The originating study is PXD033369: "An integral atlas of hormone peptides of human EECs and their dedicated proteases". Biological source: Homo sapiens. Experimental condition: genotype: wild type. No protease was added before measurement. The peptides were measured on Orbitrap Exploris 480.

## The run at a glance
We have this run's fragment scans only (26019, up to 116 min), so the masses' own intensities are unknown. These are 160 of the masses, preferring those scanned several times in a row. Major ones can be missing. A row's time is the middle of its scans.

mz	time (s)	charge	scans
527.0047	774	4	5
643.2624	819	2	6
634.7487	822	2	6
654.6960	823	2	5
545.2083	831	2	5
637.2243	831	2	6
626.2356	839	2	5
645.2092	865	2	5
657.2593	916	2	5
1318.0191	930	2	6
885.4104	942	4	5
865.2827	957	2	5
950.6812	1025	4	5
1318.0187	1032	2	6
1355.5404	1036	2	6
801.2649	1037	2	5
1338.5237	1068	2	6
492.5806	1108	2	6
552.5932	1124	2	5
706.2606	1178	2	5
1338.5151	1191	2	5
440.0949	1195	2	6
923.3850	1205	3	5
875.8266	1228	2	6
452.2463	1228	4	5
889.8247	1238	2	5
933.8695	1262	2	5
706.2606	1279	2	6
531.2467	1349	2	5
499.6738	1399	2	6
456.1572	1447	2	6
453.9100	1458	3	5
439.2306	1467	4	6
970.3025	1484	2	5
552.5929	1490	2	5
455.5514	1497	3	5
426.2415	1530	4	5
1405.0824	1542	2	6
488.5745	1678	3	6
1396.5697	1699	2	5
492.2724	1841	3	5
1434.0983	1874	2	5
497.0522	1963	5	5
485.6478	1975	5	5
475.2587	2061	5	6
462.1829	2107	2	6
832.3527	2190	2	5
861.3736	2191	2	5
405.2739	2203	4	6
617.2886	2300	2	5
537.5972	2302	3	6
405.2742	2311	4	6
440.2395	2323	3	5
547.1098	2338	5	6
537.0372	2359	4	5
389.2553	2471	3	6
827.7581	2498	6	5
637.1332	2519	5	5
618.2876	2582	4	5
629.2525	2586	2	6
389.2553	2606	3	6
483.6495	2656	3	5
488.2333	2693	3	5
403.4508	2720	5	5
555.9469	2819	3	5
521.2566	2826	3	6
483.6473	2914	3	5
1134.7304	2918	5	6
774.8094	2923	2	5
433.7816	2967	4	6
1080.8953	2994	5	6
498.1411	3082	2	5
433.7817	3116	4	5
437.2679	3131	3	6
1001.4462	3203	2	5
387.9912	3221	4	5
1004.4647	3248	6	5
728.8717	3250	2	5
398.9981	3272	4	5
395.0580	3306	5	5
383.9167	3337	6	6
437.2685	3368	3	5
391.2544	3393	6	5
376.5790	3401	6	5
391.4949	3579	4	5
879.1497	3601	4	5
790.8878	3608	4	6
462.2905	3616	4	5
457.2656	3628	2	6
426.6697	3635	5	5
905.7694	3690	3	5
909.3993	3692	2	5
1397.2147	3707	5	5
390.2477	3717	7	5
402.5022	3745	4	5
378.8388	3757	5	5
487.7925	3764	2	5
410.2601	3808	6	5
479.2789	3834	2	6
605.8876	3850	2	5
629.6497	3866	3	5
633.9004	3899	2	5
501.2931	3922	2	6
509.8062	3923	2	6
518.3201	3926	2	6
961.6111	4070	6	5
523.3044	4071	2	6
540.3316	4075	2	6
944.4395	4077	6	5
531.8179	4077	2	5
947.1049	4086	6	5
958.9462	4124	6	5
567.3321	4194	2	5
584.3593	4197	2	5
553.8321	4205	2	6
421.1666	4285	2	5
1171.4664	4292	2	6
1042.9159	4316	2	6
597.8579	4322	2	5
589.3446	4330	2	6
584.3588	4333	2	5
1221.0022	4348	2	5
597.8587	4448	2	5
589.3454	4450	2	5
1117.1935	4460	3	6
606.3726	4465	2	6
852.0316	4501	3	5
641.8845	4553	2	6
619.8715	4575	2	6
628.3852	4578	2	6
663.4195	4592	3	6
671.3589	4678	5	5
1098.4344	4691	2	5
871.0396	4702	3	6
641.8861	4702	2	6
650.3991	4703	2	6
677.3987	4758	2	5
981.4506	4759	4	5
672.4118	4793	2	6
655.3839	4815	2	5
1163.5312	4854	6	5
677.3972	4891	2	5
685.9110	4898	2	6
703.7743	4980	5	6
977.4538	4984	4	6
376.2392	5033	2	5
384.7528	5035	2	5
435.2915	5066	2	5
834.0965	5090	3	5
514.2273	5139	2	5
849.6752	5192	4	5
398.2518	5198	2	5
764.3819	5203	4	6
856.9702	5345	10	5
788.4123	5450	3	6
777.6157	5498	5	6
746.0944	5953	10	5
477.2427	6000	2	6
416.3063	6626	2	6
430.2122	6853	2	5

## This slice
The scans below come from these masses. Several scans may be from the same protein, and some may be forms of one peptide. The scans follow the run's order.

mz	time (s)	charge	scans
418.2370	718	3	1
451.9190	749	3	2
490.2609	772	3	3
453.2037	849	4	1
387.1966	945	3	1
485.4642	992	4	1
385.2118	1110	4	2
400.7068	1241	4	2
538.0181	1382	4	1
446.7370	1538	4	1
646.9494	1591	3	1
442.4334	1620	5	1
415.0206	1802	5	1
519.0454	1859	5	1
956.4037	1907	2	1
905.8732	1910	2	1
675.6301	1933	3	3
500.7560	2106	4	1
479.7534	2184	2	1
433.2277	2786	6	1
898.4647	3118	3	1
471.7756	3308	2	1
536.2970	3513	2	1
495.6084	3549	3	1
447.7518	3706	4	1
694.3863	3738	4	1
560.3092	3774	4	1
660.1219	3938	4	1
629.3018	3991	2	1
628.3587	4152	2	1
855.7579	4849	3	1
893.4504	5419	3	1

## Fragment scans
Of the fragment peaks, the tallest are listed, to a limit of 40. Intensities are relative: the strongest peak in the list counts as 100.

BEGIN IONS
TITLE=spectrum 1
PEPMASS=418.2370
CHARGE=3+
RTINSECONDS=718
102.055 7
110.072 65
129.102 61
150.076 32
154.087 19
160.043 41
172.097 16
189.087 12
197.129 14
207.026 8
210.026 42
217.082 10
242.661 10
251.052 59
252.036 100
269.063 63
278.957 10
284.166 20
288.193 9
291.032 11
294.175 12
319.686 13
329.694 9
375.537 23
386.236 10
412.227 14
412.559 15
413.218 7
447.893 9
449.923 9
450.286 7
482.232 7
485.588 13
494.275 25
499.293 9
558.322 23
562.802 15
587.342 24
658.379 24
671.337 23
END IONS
Assignments: 450.286 [y3 +RFK], 587.342 [y4 +H], 658.379 [y5 +A], 329.694 [y5^2+], 386.236 [y6^2+ +I], 494.275 [y8^2+ +SE], 558.322 [y9^2+ +K], 482.232 [b4], 129.102 [y1-18], 412.227 [precursor-18^3+], 412.559 [precursor-17^3+], 102.055 [imm E], 110.072 [imm H]
Peptide call: HKSEIAHRFK
Conf.: secure
Source protein: Albumin (ALB, P02769, Bos taurus), a common contaminant

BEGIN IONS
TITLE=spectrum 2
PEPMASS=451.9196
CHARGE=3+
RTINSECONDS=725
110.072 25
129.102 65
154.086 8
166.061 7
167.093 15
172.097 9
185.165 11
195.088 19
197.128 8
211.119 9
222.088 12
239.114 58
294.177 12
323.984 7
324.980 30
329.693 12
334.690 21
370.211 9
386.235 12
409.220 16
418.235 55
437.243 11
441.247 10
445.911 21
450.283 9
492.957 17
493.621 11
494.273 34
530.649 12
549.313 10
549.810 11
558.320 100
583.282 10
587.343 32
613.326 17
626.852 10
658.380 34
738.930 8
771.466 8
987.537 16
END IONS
Compared with scan 1, this peptide measures about 101.05 Da heavier. Shared peaks include that scan's y3, y4, y5, y5^2+, y6^2+, y8^2+ and y9^2+. Shifted by that mass: scan 1's b4 to 583.282 (b5 here).
Assignments: 450.283 [y3 +RFK], 587.343 [y4 +H], 658.380 [y5 +A], 329.693 [y5^2+], 771.466 [y6 +I], 386.235 [y6^2+], 987.537 [y8 +SE], 494.273 [y8^2+], 558.320 [y9^2+ +K], 626.852 [y10^2+ +H], 418.235 [y10^3+], 239.114 [b2 +TH], 583.282 [b5 +KSE], 129.102 [y1-18], 549.313 [y9-18^2+], 549.810 [y9-17^2+], 211.119 [a2], 445.911 [precursor-18^3+], 110.072 [imm H]
Peptide call: THKSEIAHRFK
Conf.: secure
Source protein: Albumin (ALB, P02769, Bos taurus), a common contaminant

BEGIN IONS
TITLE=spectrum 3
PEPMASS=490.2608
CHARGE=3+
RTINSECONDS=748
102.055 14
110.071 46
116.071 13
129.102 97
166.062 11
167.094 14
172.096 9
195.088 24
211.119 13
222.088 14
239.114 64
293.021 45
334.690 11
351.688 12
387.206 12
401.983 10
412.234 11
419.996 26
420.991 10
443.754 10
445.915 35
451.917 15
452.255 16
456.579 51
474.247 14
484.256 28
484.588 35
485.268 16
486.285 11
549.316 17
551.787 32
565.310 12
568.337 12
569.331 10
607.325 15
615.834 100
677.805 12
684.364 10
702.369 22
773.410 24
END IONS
Compared with scan 2, the neutral mass is about 115.02 Da heavier. The peaks in common include scan 2's b2. Moved by the same mass, divided by the ion's charge: scan 2's y3 to 565.310 (y4 here), y4 to 702.369 (y5 here), y5 to 773.410 (y6 here), y5^2+ to 387.206 (y6^2+ here), y6^2+ to 443.754 (y7^2+ here).
Assignments: 565.310 [y4], 702.369 [y5 +H], 351.688 [y5^2+], 773.410 [y6 +A], 387.206 [y6^2+], 443.754 [y7^2+ +I], 551.787 [y9^2+ +SE], 615.834 [y10^2+ +K], 684.364 [y11^2+ +H], 456.579 [y11^3+], 239.114 [b2 +TH], 607.325 [y10-17^2+], 211.119 [a2], 484.256 [precursor-18^3+], 484.588 [precursor-17^3+], 569.331 [internal-HRFK], 102.055 [imm E], 110.071 [imm H]
Peptide call: THKSEIAHRFKD
Conf.: secure
Source protein: Albumin (ALB, P02769, Bos taurus), a common contaminant

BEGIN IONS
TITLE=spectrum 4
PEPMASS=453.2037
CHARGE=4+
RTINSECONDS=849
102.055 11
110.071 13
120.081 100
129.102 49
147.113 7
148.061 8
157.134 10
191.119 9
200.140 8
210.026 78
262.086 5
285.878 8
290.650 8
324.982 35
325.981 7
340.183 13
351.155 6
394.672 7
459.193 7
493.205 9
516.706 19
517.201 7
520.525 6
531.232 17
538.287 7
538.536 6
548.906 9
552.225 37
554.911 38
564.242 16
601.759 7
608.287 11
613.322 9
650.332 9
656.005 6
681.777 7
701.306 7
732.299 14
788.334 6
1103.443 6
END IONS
Assignments: 147.113 [y1 +K], 493.205 [y4 +GC[Carbamidomethyl]E], 564.242 [y5 +A], 701.306 [y6 +H], 351.155 [y6^2+], 788.334 [y7 +S], 394.672 [y7^2+], 459.193 [y8^2+ +E], 516.706 [y9^2+ +D], 1103.443 [y10 +A], 552.225 [y10^2+], 601.759 [y11^2+ +V], 681.777 [y12^2+ +C[Carbamidomethyl]], 732.299 [y13^2+ +T], 531.232 [y14^3+ +K], 554.911 [y15^3+ +A], 608.287 [b5], 129.102 [y1-18], 191.119 [a2], 200.140 [internal-AK], 262.086 [internal-TC[Carbamidomethyl]], 102.055 [imm E], 110.071 [imm H], 120.081 [imm F]
Peptide call: FAKTC[Carbamidomethyl]VADESHAGC[Carbamidomethyl]EK
Conf.: secure
Source protein: Albumin (ALB, P02769, Bos taurus), a common contaminant

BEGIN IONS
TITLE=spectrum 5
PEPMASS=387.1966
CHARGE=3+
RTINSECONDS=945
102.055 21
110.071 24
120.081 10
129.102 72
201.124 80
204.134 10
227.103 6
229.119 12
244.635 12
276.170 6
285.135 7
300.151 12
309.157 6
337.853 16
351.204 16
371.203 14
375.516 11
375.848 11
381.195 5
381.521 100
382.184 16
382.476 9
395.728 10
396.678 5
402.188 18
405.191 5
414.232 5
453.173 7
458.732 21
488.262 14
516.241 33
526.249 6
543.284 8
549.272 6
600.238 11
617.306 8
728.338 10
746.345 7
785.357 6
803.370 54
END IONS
Assignments: 204.134 [y2 +KG], 351.204 [y3 +F], 488.262 [y4 +H], 244.635 [y4^2+], 617.306 [y5 +E], 309.157 [y5^2+], 746.345 [y6 +E], 803.370 [y7 +G], 402.188 [y7^2+], 458.732 [y8^2+ +L], 516.241 [y9^2+ +D], 414.232 [b4], 543.284 [b5 +E], 405.191 [b7^2+ +EH], 300.151 [y5-18^2+], 728.338 [y6-18], 785.357 [y7-18], 227.103 [b2-17], 526.249 [b5-17], 396.678 [b7-17^2+], 381.195 [precursor-18^3+], 381.521 [precursor-17^3+], 201.124 [internal-DL-28], 229.119 [internal-DL], 276.170 [internal-FK], 285.135 [internal-HF], 453.173 [internal-GEEH], 102.055 [imm E], 110.071 [imm H], 120.081 [imm F]
Peptide call: KDLGEEHFKG
Conf.: secure
Source protein: Albumin (ALB, P02769, Bos taurus), a common contaminant

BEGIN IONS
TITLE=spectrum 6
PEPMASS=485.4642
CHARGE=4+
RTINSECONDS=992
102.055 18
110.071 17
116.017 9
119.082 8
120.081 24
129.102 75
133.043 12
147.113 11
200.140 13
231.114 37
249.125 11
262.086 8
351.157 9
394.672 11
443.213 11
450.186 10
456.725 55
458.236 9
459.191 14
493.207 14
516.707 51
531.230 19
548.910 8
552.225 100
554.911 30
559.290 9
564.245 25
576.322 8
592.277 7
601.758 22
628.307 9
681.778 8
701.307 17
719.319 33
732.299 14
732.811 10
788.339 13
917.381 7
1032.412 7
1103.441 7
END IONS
Relative to scan 4, this peptide measures about 129.04 Da heavier. The peaks in common include that scan's y9^2+, y10, y10^2+, y11^2+, y12^2+, y13^2+, y14^3+ and y15^3+.
Assignments: 147.113 [y1 +K], 493.207 [y4 +GC[Carbamidomethyl]E], 564.245 [y5 +A], 701.307 [y6 +H], 351.157 [y6^2+], 788.339 [y7 +S], 394.672 [y7^2+], 917.381 [y8 +E], 459.191 [y8^2+], 1032.412 [y9 +D], 516.707 [y9^2+], 1103.441 [y10 +A], 552.225 [y10^2+], 601.758 [y11^2+ +V], 681.778 [y12^2+ +C[Carbamidomethyl]], 732.299 [y13^2+ +T], 531.230 [y14^3+ +K], 554.911 [y15^3+ +A], 129.102 [y1-18], 450.186 [y8-18^2+], 458.236 [b4-18], 559.290 [b5-18], 719.319 [b6-18], 102.055 [a1], 249.125 [a2], 200.140 [internal-AK], 262.086 [internal-TC[Carbamidomethyl]], 110.071 [imm H], 120.081 [imm F], 133.043 [imm C(cam)]
Peptide call: EFAKTC[Carbamidomethyl]VADESHAGC[Carbamidomethyl]EK
Conf.: secure
Source protein: Albumin (ALB, P02769, Bos taurus), a common contaminant

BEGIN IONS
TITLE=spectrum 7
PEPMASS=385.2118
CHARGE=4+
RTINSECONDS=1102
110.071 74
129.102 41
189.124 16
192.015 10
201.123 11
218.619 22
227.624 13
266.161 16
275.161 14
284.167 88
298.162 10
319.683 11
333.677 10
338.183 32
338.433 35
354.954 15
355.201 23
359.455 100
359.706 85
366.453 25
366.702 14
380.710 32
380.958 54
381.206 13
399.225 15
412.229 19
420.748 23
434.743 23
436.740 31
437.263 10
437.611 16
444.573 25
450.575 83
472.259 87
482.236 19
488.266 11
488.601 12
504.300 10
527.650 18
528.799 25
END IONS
Relative to scan 1, this peptide measures about 285.13 Da heavier. The peaks in common include that scan's b4. Shifted by that mass, divided by the ion's charge: scan 1's y5^2+ to 472.259 (y8^2+ here), y6^2+ to 528.799 (y9^2+ here).
Assignments: 189.124 [y2 +LG], 436.740 [y7^2+], 472.259 [y8^2+ +A], 528.799 [y9^2+ +I], 266.161 [b2 +HK], 482.236 [b4 +SE], 298.162 [b5^2+ +I], 333.677 [b6^2+ +A], 412.229 [b10^3+], 450.575 [b11^3+ +D], 488.266 [b12^3+ +L], 380.710 [precursor-18^4+], 380.958 [precursor-17^4+], 110.071 [imm H], 381.206 [precursor-17^4+ isotope], 488.601 [b12^3+ isotope]
Peptide call: HKSEIAHRFKDLG
Conf.: secure
Source protein: Albumin (ALB, P02769, Bos taurus), a common contaminant

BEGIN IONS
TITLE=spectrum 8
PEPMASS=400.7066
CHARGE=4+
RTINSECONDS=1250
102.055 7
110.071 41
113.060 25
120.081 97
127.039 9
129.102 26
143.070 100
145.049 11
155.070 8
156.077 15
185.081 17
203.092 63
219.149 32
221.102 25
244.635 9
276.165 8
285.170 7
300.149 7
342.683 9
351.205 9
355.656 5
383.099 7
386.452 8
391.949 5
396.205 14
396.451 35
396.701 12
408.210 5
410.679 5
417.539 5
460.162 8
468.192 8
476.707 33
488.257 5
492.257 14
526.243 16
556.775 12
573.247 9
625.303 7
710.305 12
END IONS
Relative to scan 5, the neutral mass is about 440.23 Da heavier. The peaks in common include scan 5's y3, y4 and y4^2+. Moved by the same mass, divided by the ion's charge: that scan's b7^2+ to 625.303 (b10^2+ here).
Assignments: 351.205 [y3 +FKG], 488.257 [y4 +H], 244.635 [y4^2+], 285.170 [b4^2+], 342.683 [b5^2+ +D], 492.257 [b8^2+ +LGE], 556.775 [b9^2+ +E], 625.303 [b10^2+ +H], 300.149 [y5-18^2+], 276.165 [b4-18^2+], 396.205 [precursor-18^4+], 396.451 [precursor-17^4+], 102.055 [imm E], 110.071 [imm H], 120.081 [imm F], 396.701 [precursor-17^4+ isotope]
Peptide call: HRFKDLGEEHFKG
Conf.: probable
Source protein: Albumin (ALB, P02769, Bos taurus), a common contaminant

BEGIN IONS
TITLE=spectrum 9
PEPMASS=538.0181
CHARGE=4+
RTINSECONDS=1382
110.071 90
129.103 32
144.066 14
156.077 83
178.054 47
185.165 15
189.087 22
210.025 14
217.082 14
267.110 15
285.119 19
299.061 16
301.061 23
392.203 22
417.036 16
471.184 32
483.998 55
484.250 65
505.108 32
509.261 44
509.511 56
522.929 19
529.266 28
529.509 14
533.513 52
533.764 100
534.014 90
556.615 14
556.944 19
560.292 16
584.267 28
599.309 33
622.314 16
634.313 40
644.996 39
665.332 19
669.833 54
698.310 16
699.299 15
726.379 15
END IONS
Assignments: 156.077 [y1 +H], 285.119 [y2 +E], 471.184 [y4 +GE], 584.267 [y5 +L], 699.299 [y6 +D], 634.313 [y10^2+], 669.833 [y11^2+ +A], 726.379 [y12^2+ +I], 556.615 [y14^3+ +SE], 599.309 [y15^3+ +K], 644.996 [y16^3+ +H], 483.998 [y16^4+], 509.261 [y17^4+ +T], 217.082 [b2 +DT], 698.310 [b6], 484.250 [b12^3+], 560.292 [b14^3+ +DL], 622.314 [b16^3+ +GE], 665.332 [b17^3+ +E], 267.110 [y2-18], 189.087 [a2], 533.513 [precursor-18^4+], 533.764 [precursor-17^4+], 110.071 [imm H], 509.511 [y17^4+ isotope], 534.014 [precursor-17^4+ isotope]
Peptide call: DTHKSEIAHRFKDLGEEH
Conf.: secure
Source protein: Albumin (ALB, P02769, Bos taurus), a common contaminant

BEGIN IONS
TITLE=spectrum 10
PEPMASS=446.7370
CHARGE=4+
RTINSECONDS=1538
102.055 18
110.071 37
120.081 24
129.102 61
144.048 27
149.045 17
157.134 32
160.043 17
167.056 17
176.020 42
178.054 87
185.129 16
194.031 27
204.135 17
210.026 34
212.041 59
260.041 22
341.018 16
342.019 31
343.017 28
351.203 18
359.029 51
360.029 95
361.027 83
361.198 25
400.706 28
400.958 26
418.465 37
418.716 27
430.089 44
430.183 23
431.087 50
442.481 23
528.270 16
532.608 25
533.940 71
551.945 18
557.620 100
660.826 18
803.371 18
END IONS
Compared with scan 5, the neutral mass is about 624.35 Da heavier. Shared peaks include that scan's y2, y3 and y7.
Assignments: 204.135 [y2 +KG], 351.203 [y3 +F], 803.371 [y7], 533.940 [y13^3+], 400.706 [y13^4+], 557.620 [y14^3+ +A], 418.465 [y14^4+], 185.129 [b2 +IA], 157.134 [a2], 442.481 [precursor-17^4+], 102.055 [imm E], 110.071 [imm H], 120.081 [imm F], 400.958 [y13^4+ isotope], 418.716 [y14^4+ isotope]
Peptide call: IAHRFKDLGEEHFKG
Conf.: probable
Source protein: Albumin (ALB, P02769, Bos taurus), a common contaminant

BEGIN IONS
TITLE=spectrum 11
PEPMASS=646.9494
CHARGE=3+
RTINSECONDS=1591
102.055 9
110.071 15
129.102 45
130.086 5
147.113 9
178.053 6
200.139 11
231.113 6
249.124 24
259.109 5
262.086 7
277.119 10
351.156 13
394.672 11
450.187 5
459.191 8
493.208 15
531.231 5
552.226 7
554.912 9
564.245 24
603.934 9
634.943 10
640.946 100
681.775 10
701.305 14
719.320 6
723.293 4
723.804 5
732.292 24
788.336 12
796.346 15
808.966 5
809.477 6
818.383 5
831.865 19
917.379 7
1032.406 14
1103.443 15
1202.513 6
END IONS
The same neutral mass as scan 6, in a different charge state, but 10 min later. The peaks in common include scan 6's y8^2+, y9, y10, y10^2+, y12^2+, y13^2+, y14^3+ and y15^3+.
Assignments: 147.113 [y1 +K], 493.208 [y4 +GC[Carbamidomethyl]E], 564.245 [y5 +A], 701.305 [y6 +H], 351.156 [y6^2+], 788.336 [y7 +S], 394.672 [y7^2+], 917.379 [y8 +E], 459.191 [y8^2+], 1032.406 [y9 +D], 1103.443 [y10 +A], 552.226 [y10^2+], 1202.513 [y11 +V], 681.775 [y12^2+ +C[Carbamidomethyl]], 732.292 [y13^2+ +T], 796.346 [y14^2+ +K], 531.231 [y14^3+], 831.865 [y15^2+ +A], 554.912 [y15^3+], 603.934 [y16^3+ +F], 277.119 [b2 +EF], 129.102 [y1-18], 130.086 [y1-17], 450.187 [y8-18^2+], 723.293 [y13-18^2+], 259.109 [b2-18], 719.320 [b6-18], 818.383 [b7-18], 102.055 [a1], 249.124 [a2], 640.946 [precursor-18^3+], 200.139 [internal-AK], 262.086 [internal-TC[Carbamidomethyl]], 110.071 [imm H]
Peptide call: EFAKTC[Carbamidomethyl]VADESHAGC[Carbamidomethyl]EK
Conf.: secure
Source protein: Albumin (ALB, P02769, Bos taurus), a common contaminant

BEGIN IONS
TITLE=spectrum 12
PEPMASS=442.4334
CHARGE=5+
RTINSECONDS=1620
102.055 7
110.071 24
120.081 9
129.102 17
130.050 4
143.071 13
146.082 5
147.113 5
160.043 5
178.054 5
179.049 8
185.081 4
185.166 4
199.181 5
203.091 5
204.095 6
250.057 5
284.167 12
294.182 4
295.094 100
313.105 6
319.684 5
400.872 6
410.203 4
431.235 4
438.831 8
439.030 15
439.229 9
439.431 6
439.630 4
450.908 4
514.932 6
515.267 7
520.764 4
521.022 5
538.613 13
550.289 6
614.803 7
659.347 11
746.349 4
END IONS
Assignments: 147.113 [y1 +K], 294.182 [y2 +F], 431.235 [y3 +H], 746.349 [y6 +GEE], 514.932 [y12^3+], 538.613 [y13^3+ +A], 550.289 [b14^3+], 129.102 [y1-18], 438.831 [precursor-18^5+], 439.030 [precursor-17^5+], 102.055 [imm E], 110.071 [imm H], 120.081 [imm F], 439.229 [precursor-17^5+ isotope], 439.431 [precursor-17^5+ 2nd isotope], 439.630 [precursor-17^5+ 3rd isotope], 515.267 [y12^3+ isotope]
Peptide call: HKSEIAHRFKDLGEEHFK
Conf.: probable
Source protein: Albumin (ALB, P02769, Bos taurus), a common contaminant

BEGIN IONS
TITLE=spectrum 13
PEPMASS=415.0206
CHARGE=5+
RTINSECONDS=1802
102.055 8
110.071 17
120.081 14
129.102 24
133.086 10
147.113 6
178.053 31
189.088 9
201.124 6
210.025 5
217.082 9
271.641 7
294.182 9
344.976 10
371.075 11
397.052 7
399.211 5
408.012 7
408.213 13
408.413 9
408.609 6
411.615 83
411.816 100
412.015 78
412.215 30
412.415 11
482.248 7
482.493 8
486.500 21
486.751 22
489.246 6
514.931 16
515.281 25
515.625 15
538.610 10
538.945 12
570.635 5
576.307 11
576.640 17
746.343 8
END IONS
Relative to scan 12, the neutral mass is about 137.06 Da lighter. Recurring here: scan 12's y1, y2, y6, y12^3+ and y13^3+.
Assignments: 147.113 [y1 +K], 294.182 [y2 +F], 746.343 [y6], 514.931 [y12^3+], 538.610 [y13^3+ +A], 576.307 [y14^3+ +I], 129.102 [y1-18], 271.641 [y4-18^2+], 411.615 [precursor-17^5+], 102.055 [imm E], 110.071 [imm H], 120.081 [imm F], 411.816 [precursor-17^5+ isotope], 412.015 [precursor-17^5+ 2nd isotope], 412.215 [precursor-17^5+ 3rd isotope], 538.945 [y13^3+ isotope], 576.640 [y14^3+ isotope]
Peptide call: KSEIAHRFKDLGEEHFK
Conf.: probable
Source protein: Albumin (ALB, P02769, Bos taurus), a common contaminant

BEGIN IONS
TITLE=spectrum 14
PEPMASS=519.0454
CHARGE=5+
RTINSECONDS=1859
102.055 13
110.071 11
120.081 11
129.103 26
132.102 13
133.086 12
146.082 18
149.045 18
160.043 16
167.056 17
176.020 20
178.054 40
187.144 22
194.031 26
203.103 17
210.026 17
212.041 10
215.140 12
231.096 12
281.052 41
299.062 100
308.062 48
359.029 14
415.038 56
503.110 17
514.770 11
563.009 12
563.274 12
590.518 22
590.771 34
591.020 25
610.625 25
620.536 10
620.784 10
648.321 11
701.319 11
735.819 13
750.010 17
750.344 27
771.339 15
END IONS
Assignments: 735.819 [y13^2+], 771.339 [y14^2+ +A], 750.010 [y20^3+], 215.140 [b2 +LT], 102.055 [y1-18], 187.144 [a2], 110.071 [imm H], 120.081 [imm F], 750.344 [y20^3+ isotope]
Peptide call: LTEFAKTC[Carbamidomethyl]VADESHAGC[Carbamidomethyl]EKSLHT
Conf.: uncertain
Source protein: Albumin (ALB, P02769, Bos taurus), a common contaminant, if the peptide is right

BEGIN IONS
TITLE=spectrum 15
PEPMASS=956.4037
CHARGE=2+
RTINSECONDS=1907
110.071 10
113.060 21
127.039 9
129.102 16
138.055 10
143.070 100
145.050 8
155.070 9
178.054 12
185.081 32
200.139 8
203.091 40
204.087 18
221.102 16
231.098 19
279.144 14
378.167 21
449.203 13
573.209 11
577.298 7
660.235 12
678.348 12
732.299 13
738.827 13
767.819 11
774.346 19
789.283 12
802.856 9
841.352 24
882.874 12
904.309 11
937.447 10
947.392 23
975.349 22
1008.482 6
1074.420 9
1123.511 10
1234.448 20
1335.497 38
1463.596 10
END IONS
Assignments: 573.209 [y5], 660.235 [y6 +S], 789.283 [y7 +E], 904.309 [y8 +D], 975.349 [y9 +A], 1074.420 [y10 +V], 1234.448 [y11 +C[Carbamidomethyl]], 1335.497 [y12 +T], 1463.596 [y13 +K], 732.299 [y13^2+], 767.819 [y14^2+ +A], 841.352 [y15^2+ +F], 231.098 [b2 +TE], 378.167 [b3 +F], 449.203 [b4 +A], 577.298 [b5 +K], 678.348 [b6 +T], 937.447 [b8 +C[Carbamidomethyl]V], 1008.482 [b9 +A], 1123.511 [b10 +D], 738.827 [b13^2+ +ESH], 774.346 [b14^2+ +A], 802.856 [b15^2+ +G], 882.874 [b16^2+ +C[Carbamidomethyl]], 947.392 [precursor-18^2+], 200.139 [internal-AK], 110.071 [imm H]
Peptide call: TEFAKTC[Carbamidomethyl]VADESHAGC[Carbamidomethyl]E
Conf.: probable
Source protein: Albumin (ALB, P02769, Bos taurus), a common contaminant

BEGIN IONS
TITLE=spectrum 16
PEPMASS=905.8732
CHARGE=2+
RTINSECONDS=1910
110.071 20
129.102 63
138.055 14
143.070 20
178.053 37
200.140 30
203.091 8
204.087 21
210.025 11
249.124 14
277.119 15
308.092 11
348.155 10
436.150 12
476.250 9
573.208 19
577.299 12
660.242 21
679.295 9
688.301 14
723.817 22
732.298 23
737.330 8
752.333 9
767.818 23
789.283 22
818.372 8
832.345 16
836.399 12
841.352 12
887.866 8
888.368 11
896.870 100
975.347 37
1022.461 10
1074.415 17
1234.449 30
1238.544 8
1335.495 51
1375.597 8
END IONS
Compared with scan 15, the neutral mass is about 101.06 Da lighter. Shared peaks include scan 15's y7, y9, y10, y11, y12, y13^2+, y14^2+ and y15^2+. Shifted by that mass, divided by the ion's charge: that scan's b6 to 577.299 (b5 here), b8 to 836.399 (b7 here), b10 to 1022.461 (b9 here), b13^2+ to 688.301 (b12^2+ here), b14^2+ to 723.817 (b13^2+ here).
Assignments: 308.092 [y2 +C[Carbamidomethyl]E], 436.150 [y4 +AG], 573.208 [y5 +H], 660.242 [y6 +S], 789.283 [y7 +E], 975.347 [y9 +AD], 1074.415 [y10 +V], 1234.449 [y11 +C[Carbamidomethyl]], 1335.495 [y12 +T], 732.298 [y13^2+ +K], 767.818 [y14^2+ +A], 841.352 [y15^2+ +F], 277.119 [b2 +EF], 348.155 [b3 +A], 476.250 [b4 +K], 577.299 [b5 +T], 737.330 [b6 +C[Carbamidomethyl]], 836.399 [b7 +V], 1022.461 [b9 +AD], 1238.544 [b11 +ES], 1375.597 [b12 +H], 688.301 [b12^2+], 723.817 [b13^2+ +A], 752.333 [b14^2+ +G], 832.345 [b15^2+ +C[Carbamidomethyl]], 679.295 [b12-18^2+], 249.124 [a2], 896.870 [precursor-18^2+], 200.140 [internal-AK], 110.071 [imm H]
Peptide call: EFAKTC[Carbamidomethyl]VADESHAGC[Carbamidomethyl]E
Conf.: secure
Source protein: Albumin (ALB, P02769, Bos taurus), a common contaminant

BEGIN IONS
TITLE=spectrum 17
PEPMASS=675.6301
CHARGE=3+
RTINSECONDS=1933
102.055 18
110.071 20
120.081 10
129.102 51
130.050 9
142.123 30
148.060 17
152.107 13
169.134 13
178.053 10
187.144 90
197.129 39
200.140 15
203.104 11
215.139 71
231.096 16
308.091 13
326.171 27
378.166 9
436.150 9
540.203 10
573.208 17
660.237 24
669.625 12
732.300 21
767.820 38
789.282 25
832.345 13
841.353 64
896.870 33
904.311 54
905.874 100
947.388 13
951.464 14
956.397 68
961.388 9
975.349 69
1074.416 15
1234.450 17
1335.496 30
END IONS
Against scan 15, this peptide measures about 113.08 Da heavier. Shared peaks include scan 15's y8, y9, y10, y11, y12, y13^2+, y14^2+ and y15^2+.
Assignments: 148.060 [y1 +E], 308.091 [y2 +C[Carbamidomethyl]], 436.150 [y4 +AG], 573.208 [y5 +H], 660.237 [y6 +S], 789.282 [y7 +E], 904.311 [y8 +D], 975.349 [y9 +A], 1074.416 [y10 +V], 1234.450 [y11 +C[Carbamidomethyl]], 1335.496 [y12 +T], 732.300 [y13^2+ +K], 767.820 [y14^2+ +A], 841.353 [y15^2+ +F], 905.874 [y16^2+ +E], 956.397 [y17^2+ +T], 215.139 [b2 +LT], 951.464 [b8], 130.050 [y1-18], 832.345 [y15-18^2+], 896.870 [y16-18^2+], 947.388 [y17-18^2+], 197.129 [b2-18], 326.171 [b3-18], 187.144 [a2], 669.625 [precursor-18^3+], 200.140 [internal-AK], 203.104 [internal-TE-28], 231.096 [internal-TE], 378.166 [internal-TEF], 102.055 [imm E], 110.071 [imm H], 120.081 [imm F]
Peptide call: LTEFAKTC[Carbamidomethyl]VADESHAGC[Carbamidomethyl]E
Conf.: secure
Source protein: Albumin (ALB, P02769, Bos taurus), a common contaminant

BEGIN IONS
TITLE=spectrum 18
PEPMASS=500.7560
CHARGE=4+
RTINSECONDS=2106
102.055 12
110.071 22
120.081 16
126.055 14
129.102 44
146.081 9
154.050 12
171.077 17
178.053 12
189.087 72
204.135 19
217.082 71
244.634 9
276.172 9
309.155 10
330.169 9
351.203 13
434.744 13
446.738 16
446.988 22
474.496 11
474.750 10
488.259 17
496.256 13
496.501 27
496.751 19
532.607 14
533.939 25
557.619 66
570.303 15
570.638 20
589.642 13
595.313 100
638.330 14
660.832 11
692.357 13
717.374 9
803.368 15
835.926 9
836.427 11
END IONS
Compared with scan 10, this peptide measures about 216.08 Da heavier. Recurring here: scan 10's y2, y3, y7, y13^3+ and y14^3+.
Assignments: 204.135 [y2 +KG], 351.203 [y3 +F], 488.259 [y4 +H], 244.634 [y4^2+], 309.155 [y5^2+ +E], 803.368 [y7 +GE], 533.939 [y13^3+], 835.926 [y14^2+ +A], 557.619 [y14^3+], 595.313 [y15^3+ +I], 446.738 [y15^4+], 638.330 [y16^3+ +E], 217.082 [b2 +SE], 330.169 [b3 +I], 692.357 [b12^2+], 189.087 [a2], 496.256 [precursor-18^4+], 496.501 [precursor-17^4+], 276.172 [internal-FK], 102.055 [imm E], 110.071 [imm H], 120.081 [imm F], 446.988 [y15^4+ isotope], 496.751 [precursor-17^4+ isotope], 836.427 [y14^2+ isotope]
Peptide call: SEIAHRFKDLGEEHFKG
Conf.: secure
Source protein: Albumin (ALB, P02769, Bos taurus), a common contaminant

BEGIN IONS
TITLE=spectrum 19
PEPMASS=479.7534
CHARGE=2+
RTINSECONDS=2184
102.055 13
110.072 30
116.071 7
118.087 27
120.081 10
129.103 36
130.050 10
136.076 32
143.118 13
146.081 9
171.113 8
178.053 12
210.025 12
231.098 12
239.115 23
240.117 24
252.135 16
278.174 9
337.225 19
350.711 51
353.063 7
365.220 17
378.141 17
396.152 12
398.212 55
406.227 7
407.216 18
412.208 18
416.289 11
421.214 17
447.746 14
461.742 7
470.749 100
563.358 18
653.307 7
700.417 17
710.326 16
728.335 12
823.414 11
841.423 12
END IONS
Assignments: 118.087 [y1 +V], 416.289 [y4 +KGL], 563.358 [y5 +F], 700.417 [y6 +H], 350.711 [y6^2+], 396.152 [b3 +EEH], 728.335 [b6 +FKG], 841.423 [b7 +L], 421.214 [b7^2+], 406.227 [y7-18^2+], 378.141 [b3-18], 653.307 [b5-18], 710.326 [b6-18], 823.414 [b7-18], 412.208 [b7-18^2+], 102.055 [a1], 231.098 [a2], 470.749 [precursor-18^2+], 143.118 [internal-GL-28], 171.113 [internal-GL], 110.072 [imm H], 120.081 [imm F]
Peptide call: EEHFKGLV
Conf.: secure
Source protein: Albumin (ALB, P02769, Bos taurus), a common contaminant

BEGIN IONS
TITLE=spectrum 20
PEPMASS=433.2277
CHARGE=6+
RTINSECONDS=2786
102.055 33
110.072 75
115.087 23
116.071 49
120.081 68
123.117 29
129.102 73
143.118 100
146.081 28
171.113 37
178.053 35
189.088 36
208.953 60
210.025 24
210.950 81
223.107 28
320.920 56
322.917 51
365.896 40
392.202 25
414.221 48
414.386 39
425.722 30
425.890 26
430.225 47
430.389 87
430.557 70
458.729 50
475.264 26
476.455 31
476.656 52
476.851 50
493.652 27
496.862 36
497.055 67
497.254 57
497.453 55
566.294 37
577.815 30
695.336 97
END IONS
Assignments: 430.225 [y7^2+], 458.729 [y8^2+ +G], 171.113 [y2-18], 189.088 [a2], 430.389 [precursor-17^6+], 102.055 [imm E], 110.072 [imm H], 120.081 [imm F], 430.557 [precursor-17^6+ isotope]
Peptide call: DTHKSEIAHRFKDLGEEHFKGL
Conf.: uncertain
Source protein: Albumin (ALB, P02769, Bos taurus), a common contaminant, if the peptide is right

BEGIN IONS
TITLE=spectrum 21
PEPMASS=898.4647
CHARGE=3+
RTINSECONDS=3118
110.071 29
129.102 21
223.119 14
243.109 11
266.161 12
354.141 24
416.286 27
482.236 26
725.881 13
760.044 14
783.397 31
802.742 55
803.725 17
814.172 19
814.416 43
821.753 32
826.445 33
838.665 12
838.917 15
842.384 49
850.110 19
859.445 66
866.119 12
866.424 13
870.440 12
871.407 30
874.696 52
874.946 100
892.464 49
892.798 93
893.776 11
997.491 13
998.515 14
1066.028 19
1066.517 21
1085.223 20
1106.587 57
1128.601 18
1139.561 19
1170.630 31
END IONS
Assignments: 416.286 [y4], 1128.601 [y10], 1106.587 [y19^2+], 1170.630 [y20^2+ +K], 826.445 [y21^3+ +H], 354.141 [b3 +DTH], 482.236 [b4 +K], 725.881 [b12^2+], 783.397 [b13^2+ +D], 997.491 [b17^2+], 1066.028 [b18^2+ +H], 1139.561 [b19^2+ +F], 859.445 [b15-18^2+], 892.464 [precursor-18^3+], 892.798 [precursor-17^3+], 266.161 [internal-HK], 110.071 [imm H]
Peptide call: DTHKSEIAHRFKDLGEEHFKGLV
Conf.: probable
Source protein: Albumin (ALB, P02769, Bos taurus), a common contaminant

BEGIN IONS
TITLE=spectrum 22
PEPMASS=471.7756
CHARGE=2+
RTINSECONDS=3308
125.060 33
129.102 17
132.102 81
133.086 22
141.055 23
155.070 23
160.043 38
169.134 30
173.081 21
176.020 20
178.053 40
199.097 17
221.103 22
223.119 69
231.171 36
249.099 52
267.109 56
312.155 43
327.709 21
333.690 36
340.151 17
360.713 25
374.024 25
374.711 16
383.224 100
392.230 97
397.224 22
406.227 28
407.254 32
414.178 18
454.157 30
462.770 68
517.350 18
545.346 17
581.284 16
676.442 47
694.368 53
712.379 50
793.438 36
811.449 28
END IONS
Assignments: 132.102 [y1 +L], 231.171 [y2 +V], 676.442 [y6], 407.254 [y7^2+ +H], 267.109 [b2 +EH], 414.178 [b3 +F], 712.379 [b6 +KGL], 811.449 [b7 +V], 406.227 [b7^2+], 249.099 [b2-18], 581.284 [b5-18], 694.368 [b6-18], 793.438 [b7-18], 397.224 [b7-18^2+], 462.770 [precursor-18^2+]
Peptide call: EHFKGLVL
Conf.: secure
Source protein: Albumin (ALB, P02769, Bos taurus), a common contaminant

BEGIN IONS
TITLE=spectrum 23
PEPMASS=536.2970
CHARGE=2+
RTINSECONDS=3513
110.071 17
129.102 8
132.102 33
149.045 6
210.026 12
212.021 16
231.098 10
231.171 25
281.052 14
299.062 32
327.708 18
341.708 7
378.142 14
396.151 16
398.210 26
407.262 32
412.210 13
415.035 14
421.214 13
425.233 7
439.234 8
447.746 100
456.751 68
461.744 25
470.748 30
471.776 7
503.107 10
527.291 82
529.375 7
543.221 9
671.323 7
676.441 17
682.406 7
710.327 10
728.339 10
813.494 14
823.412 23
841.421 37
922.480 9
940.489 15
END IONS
Compared with scan 19, the neutral mass is about 113.09 Da heavier. Shared peaks include that scan's b3, b6, b7 and b7^2+. Moved by the same mass: scan 19's y1 to 231.171 (y2 here), y4 to 529.375 (y5 here), y5 to 676.441 (y6 here), y6 to 813.494 (y7 here).
Assignments: 132.102 [y1 +L], 231.171 [y2 +V], 529.375 [y5 +KGL], 676.441 [y6 +F], 813.494 [y7 +H], 471.776 [y8^2+ +E], 396.151 [b3 +EEH], 543.221 [b4 +F], 671.323 [b5 +K], 728.339 [b6 +G], 841.421 [b7 +L], 421.214 [b7^2+], 940.489 [b8 +V], 470.748 [b8^2+], 378.142 [b3-18], 710.327 [b6-18], 823.412 [b7-18], 412.210 [b7-18^2+], 922.480 [b8-18], 461.744 [b8-18^2+], 231.098 [a2], 527.291 [precursor-18^2+], 110.071 [imm H]
Peptide call: EEHFKGLVL
Conf.: secure
Source protein: Albumin (ALB, P02769, Bos taurus), a common contaminant

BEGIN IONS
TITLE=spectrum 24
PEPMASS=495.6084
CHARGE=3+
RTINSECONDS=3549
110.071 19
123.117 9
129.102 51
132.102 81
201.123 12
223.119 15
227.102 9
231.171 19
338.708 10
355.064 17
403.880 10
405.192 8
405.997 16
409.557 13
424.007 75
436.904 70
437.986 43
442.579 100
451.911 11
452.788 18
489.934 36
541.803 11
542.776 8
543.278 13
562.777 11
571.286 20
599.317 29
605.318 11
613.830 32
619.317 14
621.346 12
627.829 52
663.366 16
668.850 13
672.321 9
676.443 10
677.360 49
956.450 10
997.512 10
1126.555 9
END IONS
Compared with scan 5, this peptide measures about 325.24 Da heavier. Shared peaks include that scan's b5 and b7^2+. Moved by the same mass, divided by the ion's charge: that scan's y3 to 676.443 (y6 here), y8^2+ to 621.346 (y11^2+ here).
Assignments: 132.102 [y1 +L], 231.171 [y2 +V], 676.443 [y6], 621.346 [y11^2+], 543.278 [b5], 672.321 [b6 +E], 405.192 [b7^2+ +H], 956.450 [b8 +F], 542.776 [b9^2+ +K], 571.286 [b10^2+ +G], 627.829 [b11^2+ +L], 677.360 [b12^2+ +V], 227.102 [b2-17], 562.777 [b10-17^2+], 619.317 [b11-17^2+], 668.850 [b12-17^2+], 489.934 [precursor-17^3+], 110.071 [imm H]
Peptide call: KDLGEEHFKGLVL
Conf.: secure
Source protein: Albumin (ALB, P02769, Bos taurus), a common contaminant

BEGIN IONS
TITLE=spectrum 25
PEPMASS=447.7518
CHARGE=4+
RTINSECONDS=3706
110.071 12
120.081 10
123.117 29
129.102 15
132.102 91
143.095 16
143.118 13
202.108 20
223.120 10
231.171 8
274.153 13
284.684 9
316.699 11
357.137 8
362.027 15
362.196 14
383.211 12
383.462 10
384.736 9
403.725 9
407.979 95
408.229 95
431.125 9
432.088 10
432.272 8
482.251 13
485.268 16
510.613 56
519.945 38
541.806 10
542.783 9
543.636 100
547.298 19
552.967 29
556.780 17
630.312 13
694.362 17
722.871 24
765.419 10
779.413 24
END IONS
Relative to scan 24, this peptide measures about 303.17 Da heavier. The peaks in common include scan 24's y1 and y2. Moved by the same mass, divided by the ion's charge: that scan's b7^2+ to 556.780 (b9^2+ here), b9^2+ to 694.362 (b11^2+ here), b10^2+ to 722.871 (b12^2+ here), b11^2+ to 779.413 (b13^2+ here).
Assignments: 132.102 [y1 +L], 231.171 [y2 +V], 432.272 [b3 +RFK], 547.298 [b4 +D], 274.153 [b4^2+], 556.780 [b9^2+], 630.312 [b10^2+ +F], 694.362 [b11^2+ +K], 722.871 [b12^2+ +G], 482.251 [b12^3+], 779.413 [b13^2+ +L], 519.945 [b13^3+], 552.967 [b14^3+ +V], 110.071 [imm H], 120.081 [imm F]
Peptide call: RFKDLGEEHFKGLVL
Conf.: secure
Source protein: Albumin (ALB, P02769, Bos taurus), a common contaminant

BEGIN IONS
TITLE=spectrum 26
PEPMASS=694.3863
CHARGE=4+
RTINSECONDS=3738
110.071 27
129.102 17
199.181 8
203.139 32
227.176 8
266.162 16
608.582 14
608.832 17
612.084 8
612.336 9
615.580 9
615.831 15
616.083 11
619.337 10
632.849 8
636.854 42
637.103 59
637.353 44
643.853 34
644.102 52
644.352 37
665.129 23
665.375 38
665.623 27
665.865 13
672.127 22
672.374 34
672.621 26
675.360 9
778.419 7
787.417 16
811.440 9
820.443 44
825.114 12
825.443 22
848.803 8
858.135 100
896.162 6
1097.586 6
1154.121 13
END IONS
Assignments: 203.139 [y2 +IA], 266.162 [b2 +HK], 675.360 [b11^2+], 787.417 [b20^3+], 820.443 [b21^3+ +V], 858.135 [b22^3+ +L], 110.071 [imm H]
Peptide call: HKSEIAHRFKDLGEEHFKGLVLIA
Conf.: uncertain
Source protein: Albumin (ALB, P02769, Bos taurus), a common contaminant, if the peptide is right

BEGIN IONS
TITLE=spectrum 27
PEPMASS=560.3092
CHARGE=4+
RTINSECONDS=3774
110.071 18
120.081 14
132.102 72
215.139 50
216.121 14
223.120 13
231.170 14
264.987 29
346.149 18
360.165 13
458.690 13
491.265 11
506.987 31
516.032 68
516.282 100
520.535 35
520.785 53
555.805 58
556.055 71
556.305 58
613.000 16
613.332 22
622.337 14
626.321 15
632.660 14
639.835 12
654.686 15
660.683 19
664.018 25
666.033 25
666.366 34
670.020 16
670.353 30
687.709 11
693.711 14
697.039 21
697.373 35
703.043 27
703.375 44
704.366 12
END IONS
Relative to scan 25, this peptide measures about 450.23 Da heavier. Shared peaks include scan 25's y1 and y2. Moved by the same mass, divided by the ion's charge: that scan's b13^3+ to 670.020 (b17^3+ here), b14^3+ to 703.043 (b18^3+ here).
Assignments: 132.102 [y1 +L], 231.170 [y2 +V], 666.033 [y17^3+], 555.805 [b9^2+], 670.020 [b17^3+], 703.043 [b18^3+ +V], 670.353 [y12-17^2+], 639.835 [b11-18^2+], 215.139 [a2], 556.055 [precursor-17^4+], 110.071 [imm H], 120.081 [imm F], 556.305 [precursor-17^4+ isotope], 666.366 [y17^3+ isotope], 703.375 [b18^3+ isotope]
Peptide call: EIAHRFKDLGEEHFKGLVL
Conf.: uncertain
Source protein: Albumin (ALB, P02769, Bos taurus), a common contaminant, if the peptide is right

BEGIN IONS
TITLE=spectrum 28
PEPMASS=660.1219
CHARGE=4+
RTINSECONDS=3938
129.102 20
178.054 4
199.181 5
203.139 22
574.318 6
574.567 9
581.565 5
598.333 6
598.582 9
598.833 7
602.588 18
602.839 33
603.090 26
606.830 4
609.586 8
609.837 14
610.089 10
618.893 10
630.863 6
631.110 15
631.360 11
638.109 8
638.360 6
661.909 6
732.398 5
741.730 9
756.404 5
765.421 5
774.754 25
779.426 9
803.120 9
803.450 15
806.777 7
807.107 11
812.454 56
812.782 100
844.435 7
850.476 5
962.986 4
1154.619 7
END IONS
Assignments: 203.139 [y2 +IA], 606.830 [b10^2+], 756.404 [b13^2+ +LGE], 962.986 [b16^2+ +EHF], 741.730 [b19^3+ +KGL], 774.754 [b20^3+ +V], 812.454 [b21^3+ +L], 812.782 [b21^3+ isotope]
Peptide call: KSEIAHRFKDLGEEHFKGLVLIA
Conf.: probable
Source protein: Albumin (ALB, P02769, Bos taurus), a common contaminant

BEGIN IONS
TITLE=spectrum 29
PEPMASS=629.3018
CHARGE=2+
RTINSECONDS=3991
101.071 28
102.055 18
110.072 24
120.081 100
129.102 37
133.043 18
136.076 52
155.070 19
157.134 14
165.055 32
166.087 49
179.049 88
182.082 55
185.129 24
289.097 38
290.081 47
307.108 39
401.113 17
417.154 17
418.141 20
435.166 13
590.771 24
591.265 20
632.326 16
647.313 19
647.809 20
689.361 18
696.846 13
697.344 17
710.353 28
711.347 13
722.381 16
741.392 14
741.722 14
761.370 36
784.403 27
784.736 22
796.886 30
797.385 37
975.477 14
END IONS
Assignments: 179.049 [y1 +C[Carbamidomethyl]], 307.108 [y2 +Q], 435.166 [y3 +Q], 185.129 [b2 +IA], 710.353 [b6], 289.097 [y2-18], 290.081 [y2-17], 417.154 [y3-18], 418.141 [y3-17], 157.134 [a2], 101.071 [imm Q], 120.081 [imm F], 133.043 [imm C(cam)], 136.076 [imm Y]
Peptide call: IAFSQYLQQC[Carbamidomethyl]
Conf.: secure
Source protein: Albumin (ALB, P02769, Bos taurus), a common contaminant

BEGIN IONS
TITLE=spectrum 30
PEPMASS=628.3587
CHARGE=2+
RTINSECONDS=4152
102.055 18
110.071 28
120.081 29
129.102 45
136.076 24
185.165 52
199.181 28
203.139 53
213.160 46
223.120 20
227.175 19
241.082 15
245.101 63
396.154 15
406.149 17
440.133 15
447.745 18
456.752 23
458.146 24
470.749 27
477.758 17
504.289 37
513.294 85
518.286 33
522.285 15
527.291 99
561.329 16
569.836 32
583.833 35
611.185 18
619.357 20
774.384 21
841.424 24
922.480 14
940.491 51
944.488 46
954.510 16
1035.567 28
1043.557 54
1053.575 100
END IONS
Against scan 23, this peptide measures about 184.12 Da heavier. Shared peaks include scan 23's b3, b7, b8 and b8^2+.
Assignments: 203.139 [y2 +IA], 396.154 [b3 +EEH], 841.424 [b7], 940.491 [b8 +V], 470.749 [b8^2+], 1053.575 [b9 +L], 527.291 [b9^2+], 583.833 [b10^2+ +I], 241.082 [b2-18], 922.480 [b8-18], 1035.567 [b9-18], 518.286 [b9-18^2+], 102.055 [a1], 619.357 [precursor-18^2+], 185.165 [internal-LV-28], 199.181 [internal-LI-28], 213.160 [internal-LV], 227.175 [internal-LI], 110.071 [imm H], 120.081 [imm F]
Peptide call: EEHFKGLVLIA
Conf.: secure
Source protein: Albumin (ALB, P02769, Bos taurus), a common contaminant

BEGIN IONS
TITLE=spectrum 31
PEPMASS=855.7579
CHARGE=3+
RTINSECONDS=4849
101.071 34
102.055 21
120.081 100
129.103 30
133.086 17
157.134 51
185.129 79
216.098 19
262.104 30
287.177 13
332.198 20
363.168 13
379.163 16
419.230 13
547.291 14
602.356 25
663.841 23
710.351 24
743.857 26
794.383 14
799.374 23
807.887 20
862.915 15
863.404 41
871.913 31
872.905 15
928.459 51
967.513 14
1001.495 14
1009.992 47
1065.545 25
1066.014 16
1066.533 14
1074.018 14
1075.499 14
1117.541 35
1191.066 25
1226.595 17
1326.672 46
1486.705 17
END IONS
Relative to scan 29, this peptide measures about 1307.66 Da heavier. The peaks in common include scan 29's b2 and b6. Moved by the same mass: scan 29's y1 to 1486.705 (y12 here).
Assignments: 262.104 [y2 +NE], 602.356 [y5 +KLV], 1326.672 [y11], 663.841 [y11^2+], 1486.705 [y12 +C[Carbamidomethyl]], 743.857 [y12^2+], 807.887 [y13^2+ +Q], 871.913 [y14^2+ +Q], 928.459 [y15^2+ +L], 1009.992 [y16^2+ +Y], 1074.018 [y17^2+ +Q], 1117.541 [y18^2+ +S], 1191.066 [y19^2+ +F], 794.383 [y19^3+], 1226.595 [y20^2+ +A], 185.129 [b2 +IA], 332.198 [b3 +F], 419.230 [b4 +S], 547.291 [b5 +Q], 710.351 [b6 +Y], 799.374 [y13-17^2+], 862.915 [y14-18^2+], 863.404 [y14-17^2+], 157.134 [a2], 216.098 [internal-SQ], 363.168 [internal-FSQ], 379.163 [internal-SQY], 101.071 [imm Q], 102.055 [imm E], 120.081 [imm F]
Peptide call: IAFSQYLQQC[Carbamidomethyl]PFDEHVKLVNE
Conf.: secure
Source protein: Albumin (ALB, P02769, Bos taurus), a common contaminant

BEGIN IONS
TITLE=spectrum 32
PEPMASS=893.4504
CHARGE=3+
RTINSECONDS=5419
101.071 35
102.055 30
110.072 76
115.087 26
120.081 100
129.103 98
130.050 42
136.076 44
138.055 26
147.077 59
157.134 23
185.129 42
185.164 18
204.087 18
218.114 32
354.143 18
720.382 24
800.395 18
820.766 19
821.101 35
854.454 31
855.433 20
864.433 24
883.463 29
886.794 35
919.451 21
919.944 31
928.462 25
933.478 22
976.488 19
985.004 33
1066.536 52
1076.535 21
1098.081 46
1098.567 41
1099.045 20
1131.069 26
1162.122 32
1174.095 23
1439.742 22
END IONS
Relative to scan 31, the neutral mass is about 113.08 Da heavier. Shared peaks include that scan's b2. Shifted by that mass, divided by the ion's charge: that scan's y11 to 1439.742 (y12 here), y11^2+ to 720.382 (y12^2+ here), y12^2+ to 800.395 (y13^2+ here), y13^2+ to 864.433 (y14^2+ here), y14^2+ to 928.462 (y15^2+ here).
Assignments: 1439.742 [y12], 720.382 [y12^2+], 800.395 [y13^2+ +C[Carbamidomethyl]], 864.433 [y14^2+ +Q], 928.462 [y15^2+ +Q], 985.004 [y16^2+ +L], 1066.536 [y17^2+ +Y], 1174.095 [y19^2+ +SQ], 185.129 [b2 +IA], 855.433 [y14-18^2+], 919.451 [y15-18^2+], 919.944 [y15-17^2+], 976.488 [y16-17^2+], 933.478 [b8-18], 157.134 [a2], 101.071 [imm Q], 102.055 [imm E], 110.072 [imm H], 120.081 [imm F], 136.076 [imm Y]
Peptide call: IAFSQYLQQC[Carbamidomethyl]PFDEHVKLVNEL
Conf.: probable
Source protein: Albumin (ALB, P02769, Bos taurus), a common contaminant

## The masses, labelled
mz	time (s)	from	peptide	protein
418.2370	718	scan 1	HKSEIAHRFK	ALB of Bos taurus, a contaminant
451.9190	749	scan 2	THKSEIAHRFK	ALB of Bos taurus, a contaminant
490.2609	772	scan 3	THKSEIAHRFKD	ALB of Bos taurus, a contaminant
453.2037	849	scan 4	FAKTC[Carbamidomethyl]VADESHAGC[Carbamidomethyl]EK	ALB of Bos taurus, a contaminant
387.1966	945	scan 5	KDLGEEHFKG	ALB of Bos taurus, a contaminant
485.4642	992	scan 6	EFAKTC[Carbamidomethyl]VADESHAGC[Carbamidomethyl]EK	ALB of Bos taurus, a contaminant
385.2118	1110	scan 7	HKSEIAHRFKDLG	ALB of Bos taurus, a contaminant
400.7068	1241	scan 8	HRFKDLGEEHFKG	ALB of Bos taurus, a contaminant
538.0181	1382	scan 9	DTHKSEIAHRFKDLGEEH	ALB of Bos taurus, a contaminant
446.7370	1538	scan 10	IAHRFKDLGEEHFKG	ALB of Bos taurus, a contaminant
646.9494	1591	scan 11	EFAKTC[Carbamidomethyl]VADESHAGC[Carbamidomethyl]EK	ALB of Bos taurus, a contaminant
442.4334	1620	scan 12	HKSEIAHRFKDLGEEHFK	ALB of Bos taurus, a contaminant
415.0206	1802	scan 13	KSEIAHRFKDLGEEHFK	ALB of Bos taurus, a contaminant
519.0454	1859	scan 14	LTEFAKTC[Carbamidomethyl]VADESHAGC[Carbamidomethyl]EKSLHT (uncertain)	ALB of Bos taurus, a contaminant, if the peptide is right
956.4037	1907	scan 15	TEFAKTC[Carbamidomethyl]VADESHAGC[Carbamidomethyl]E	ALB of Bos taurus, a contaminant
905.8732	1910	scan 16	EFAKTC[Carbamidomethyl]VADESHAGC[Carbamidomethyl]E	ALB of Bos taurus, a contaminant
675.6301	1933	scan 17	LTEFAKTC[Carbamidomethyl]VADESHAGC[Carbamidomethyl]E	ALB of Bos taurus, a contaminant
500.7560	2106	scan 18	SEIAHRFKDLGEEHFKG	ALB of Bos taurus, a contaminant
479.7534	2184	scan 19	EEHFKGLV	ALB of Bos taurus, a contaminant
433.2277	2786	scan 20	DTHKSEIAHRFKDLGEEHFKGL (uncertain)	ALB of Bos taurus, a contaminant, if the peptide is right
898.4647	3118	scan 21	DTHKSEIAHRFKDLGEEHFKGLV	ALB of Bos taurus, a contaminant
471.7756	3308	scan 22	EHFKGLVL	ALB of Bos taurus, a contaminant
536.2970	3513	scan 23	EEHFKGLVL	ALB of Bos taurus, a contaminant
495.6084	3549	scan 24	KDLGEEHFKGLVL	ALB of Bos taurus, a contaminant
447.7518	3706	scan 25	RFKDLGEEHFKGLVL	ALB of Bos taurus, a contaminant
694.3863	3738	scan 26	HKSEIAHRFKDLGEEHFKGLVLIA (uncertain)	ALB of Bos taurus, a contaminant, if the peptide is right
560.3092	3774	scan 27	EIAHRFKDLGEEHFKGLVL (uncertain)	ALB of Bos taurus, a contaminant, if the peptide is right
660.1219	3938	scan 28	KSEIAHRFKDLGEEHFKGLVLIA	ALB of Bos taurus, a contaminant
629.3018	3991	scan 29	IAFSQYLQQC[Carbamidomethyl]	ALB of Bos taurus, a contaminant
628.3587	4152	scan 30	EEHFKGLVLIA	ALB of Bos taurus, a contaminant
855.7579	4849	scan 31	IAFSQYLQQC[Carbamidomethyl]PFDEHVKLVNE	ALB of Bos taurus, a contaminant
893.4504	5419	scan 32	IAFSQYLQQC[Carbamidomethyl]PFDEHVKLVNEL	ALB of Bos taurus, a contaminant

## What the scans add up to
- Scans 1, 2, 3, 4, 5, 6, 7, 8, 9, 10, 11, 12, 13, 15, 16, 17, 18, 19, 21, 22, 23, 24, 25, 28, 29, 30, 31 and 32: 27 peptides of Albumin (ALB, P02769, Bos taurus), a common contaminant. These scans cover residues 25-88 of its 607 residues. Scans 14, 20, 26 and 27 may belong here too.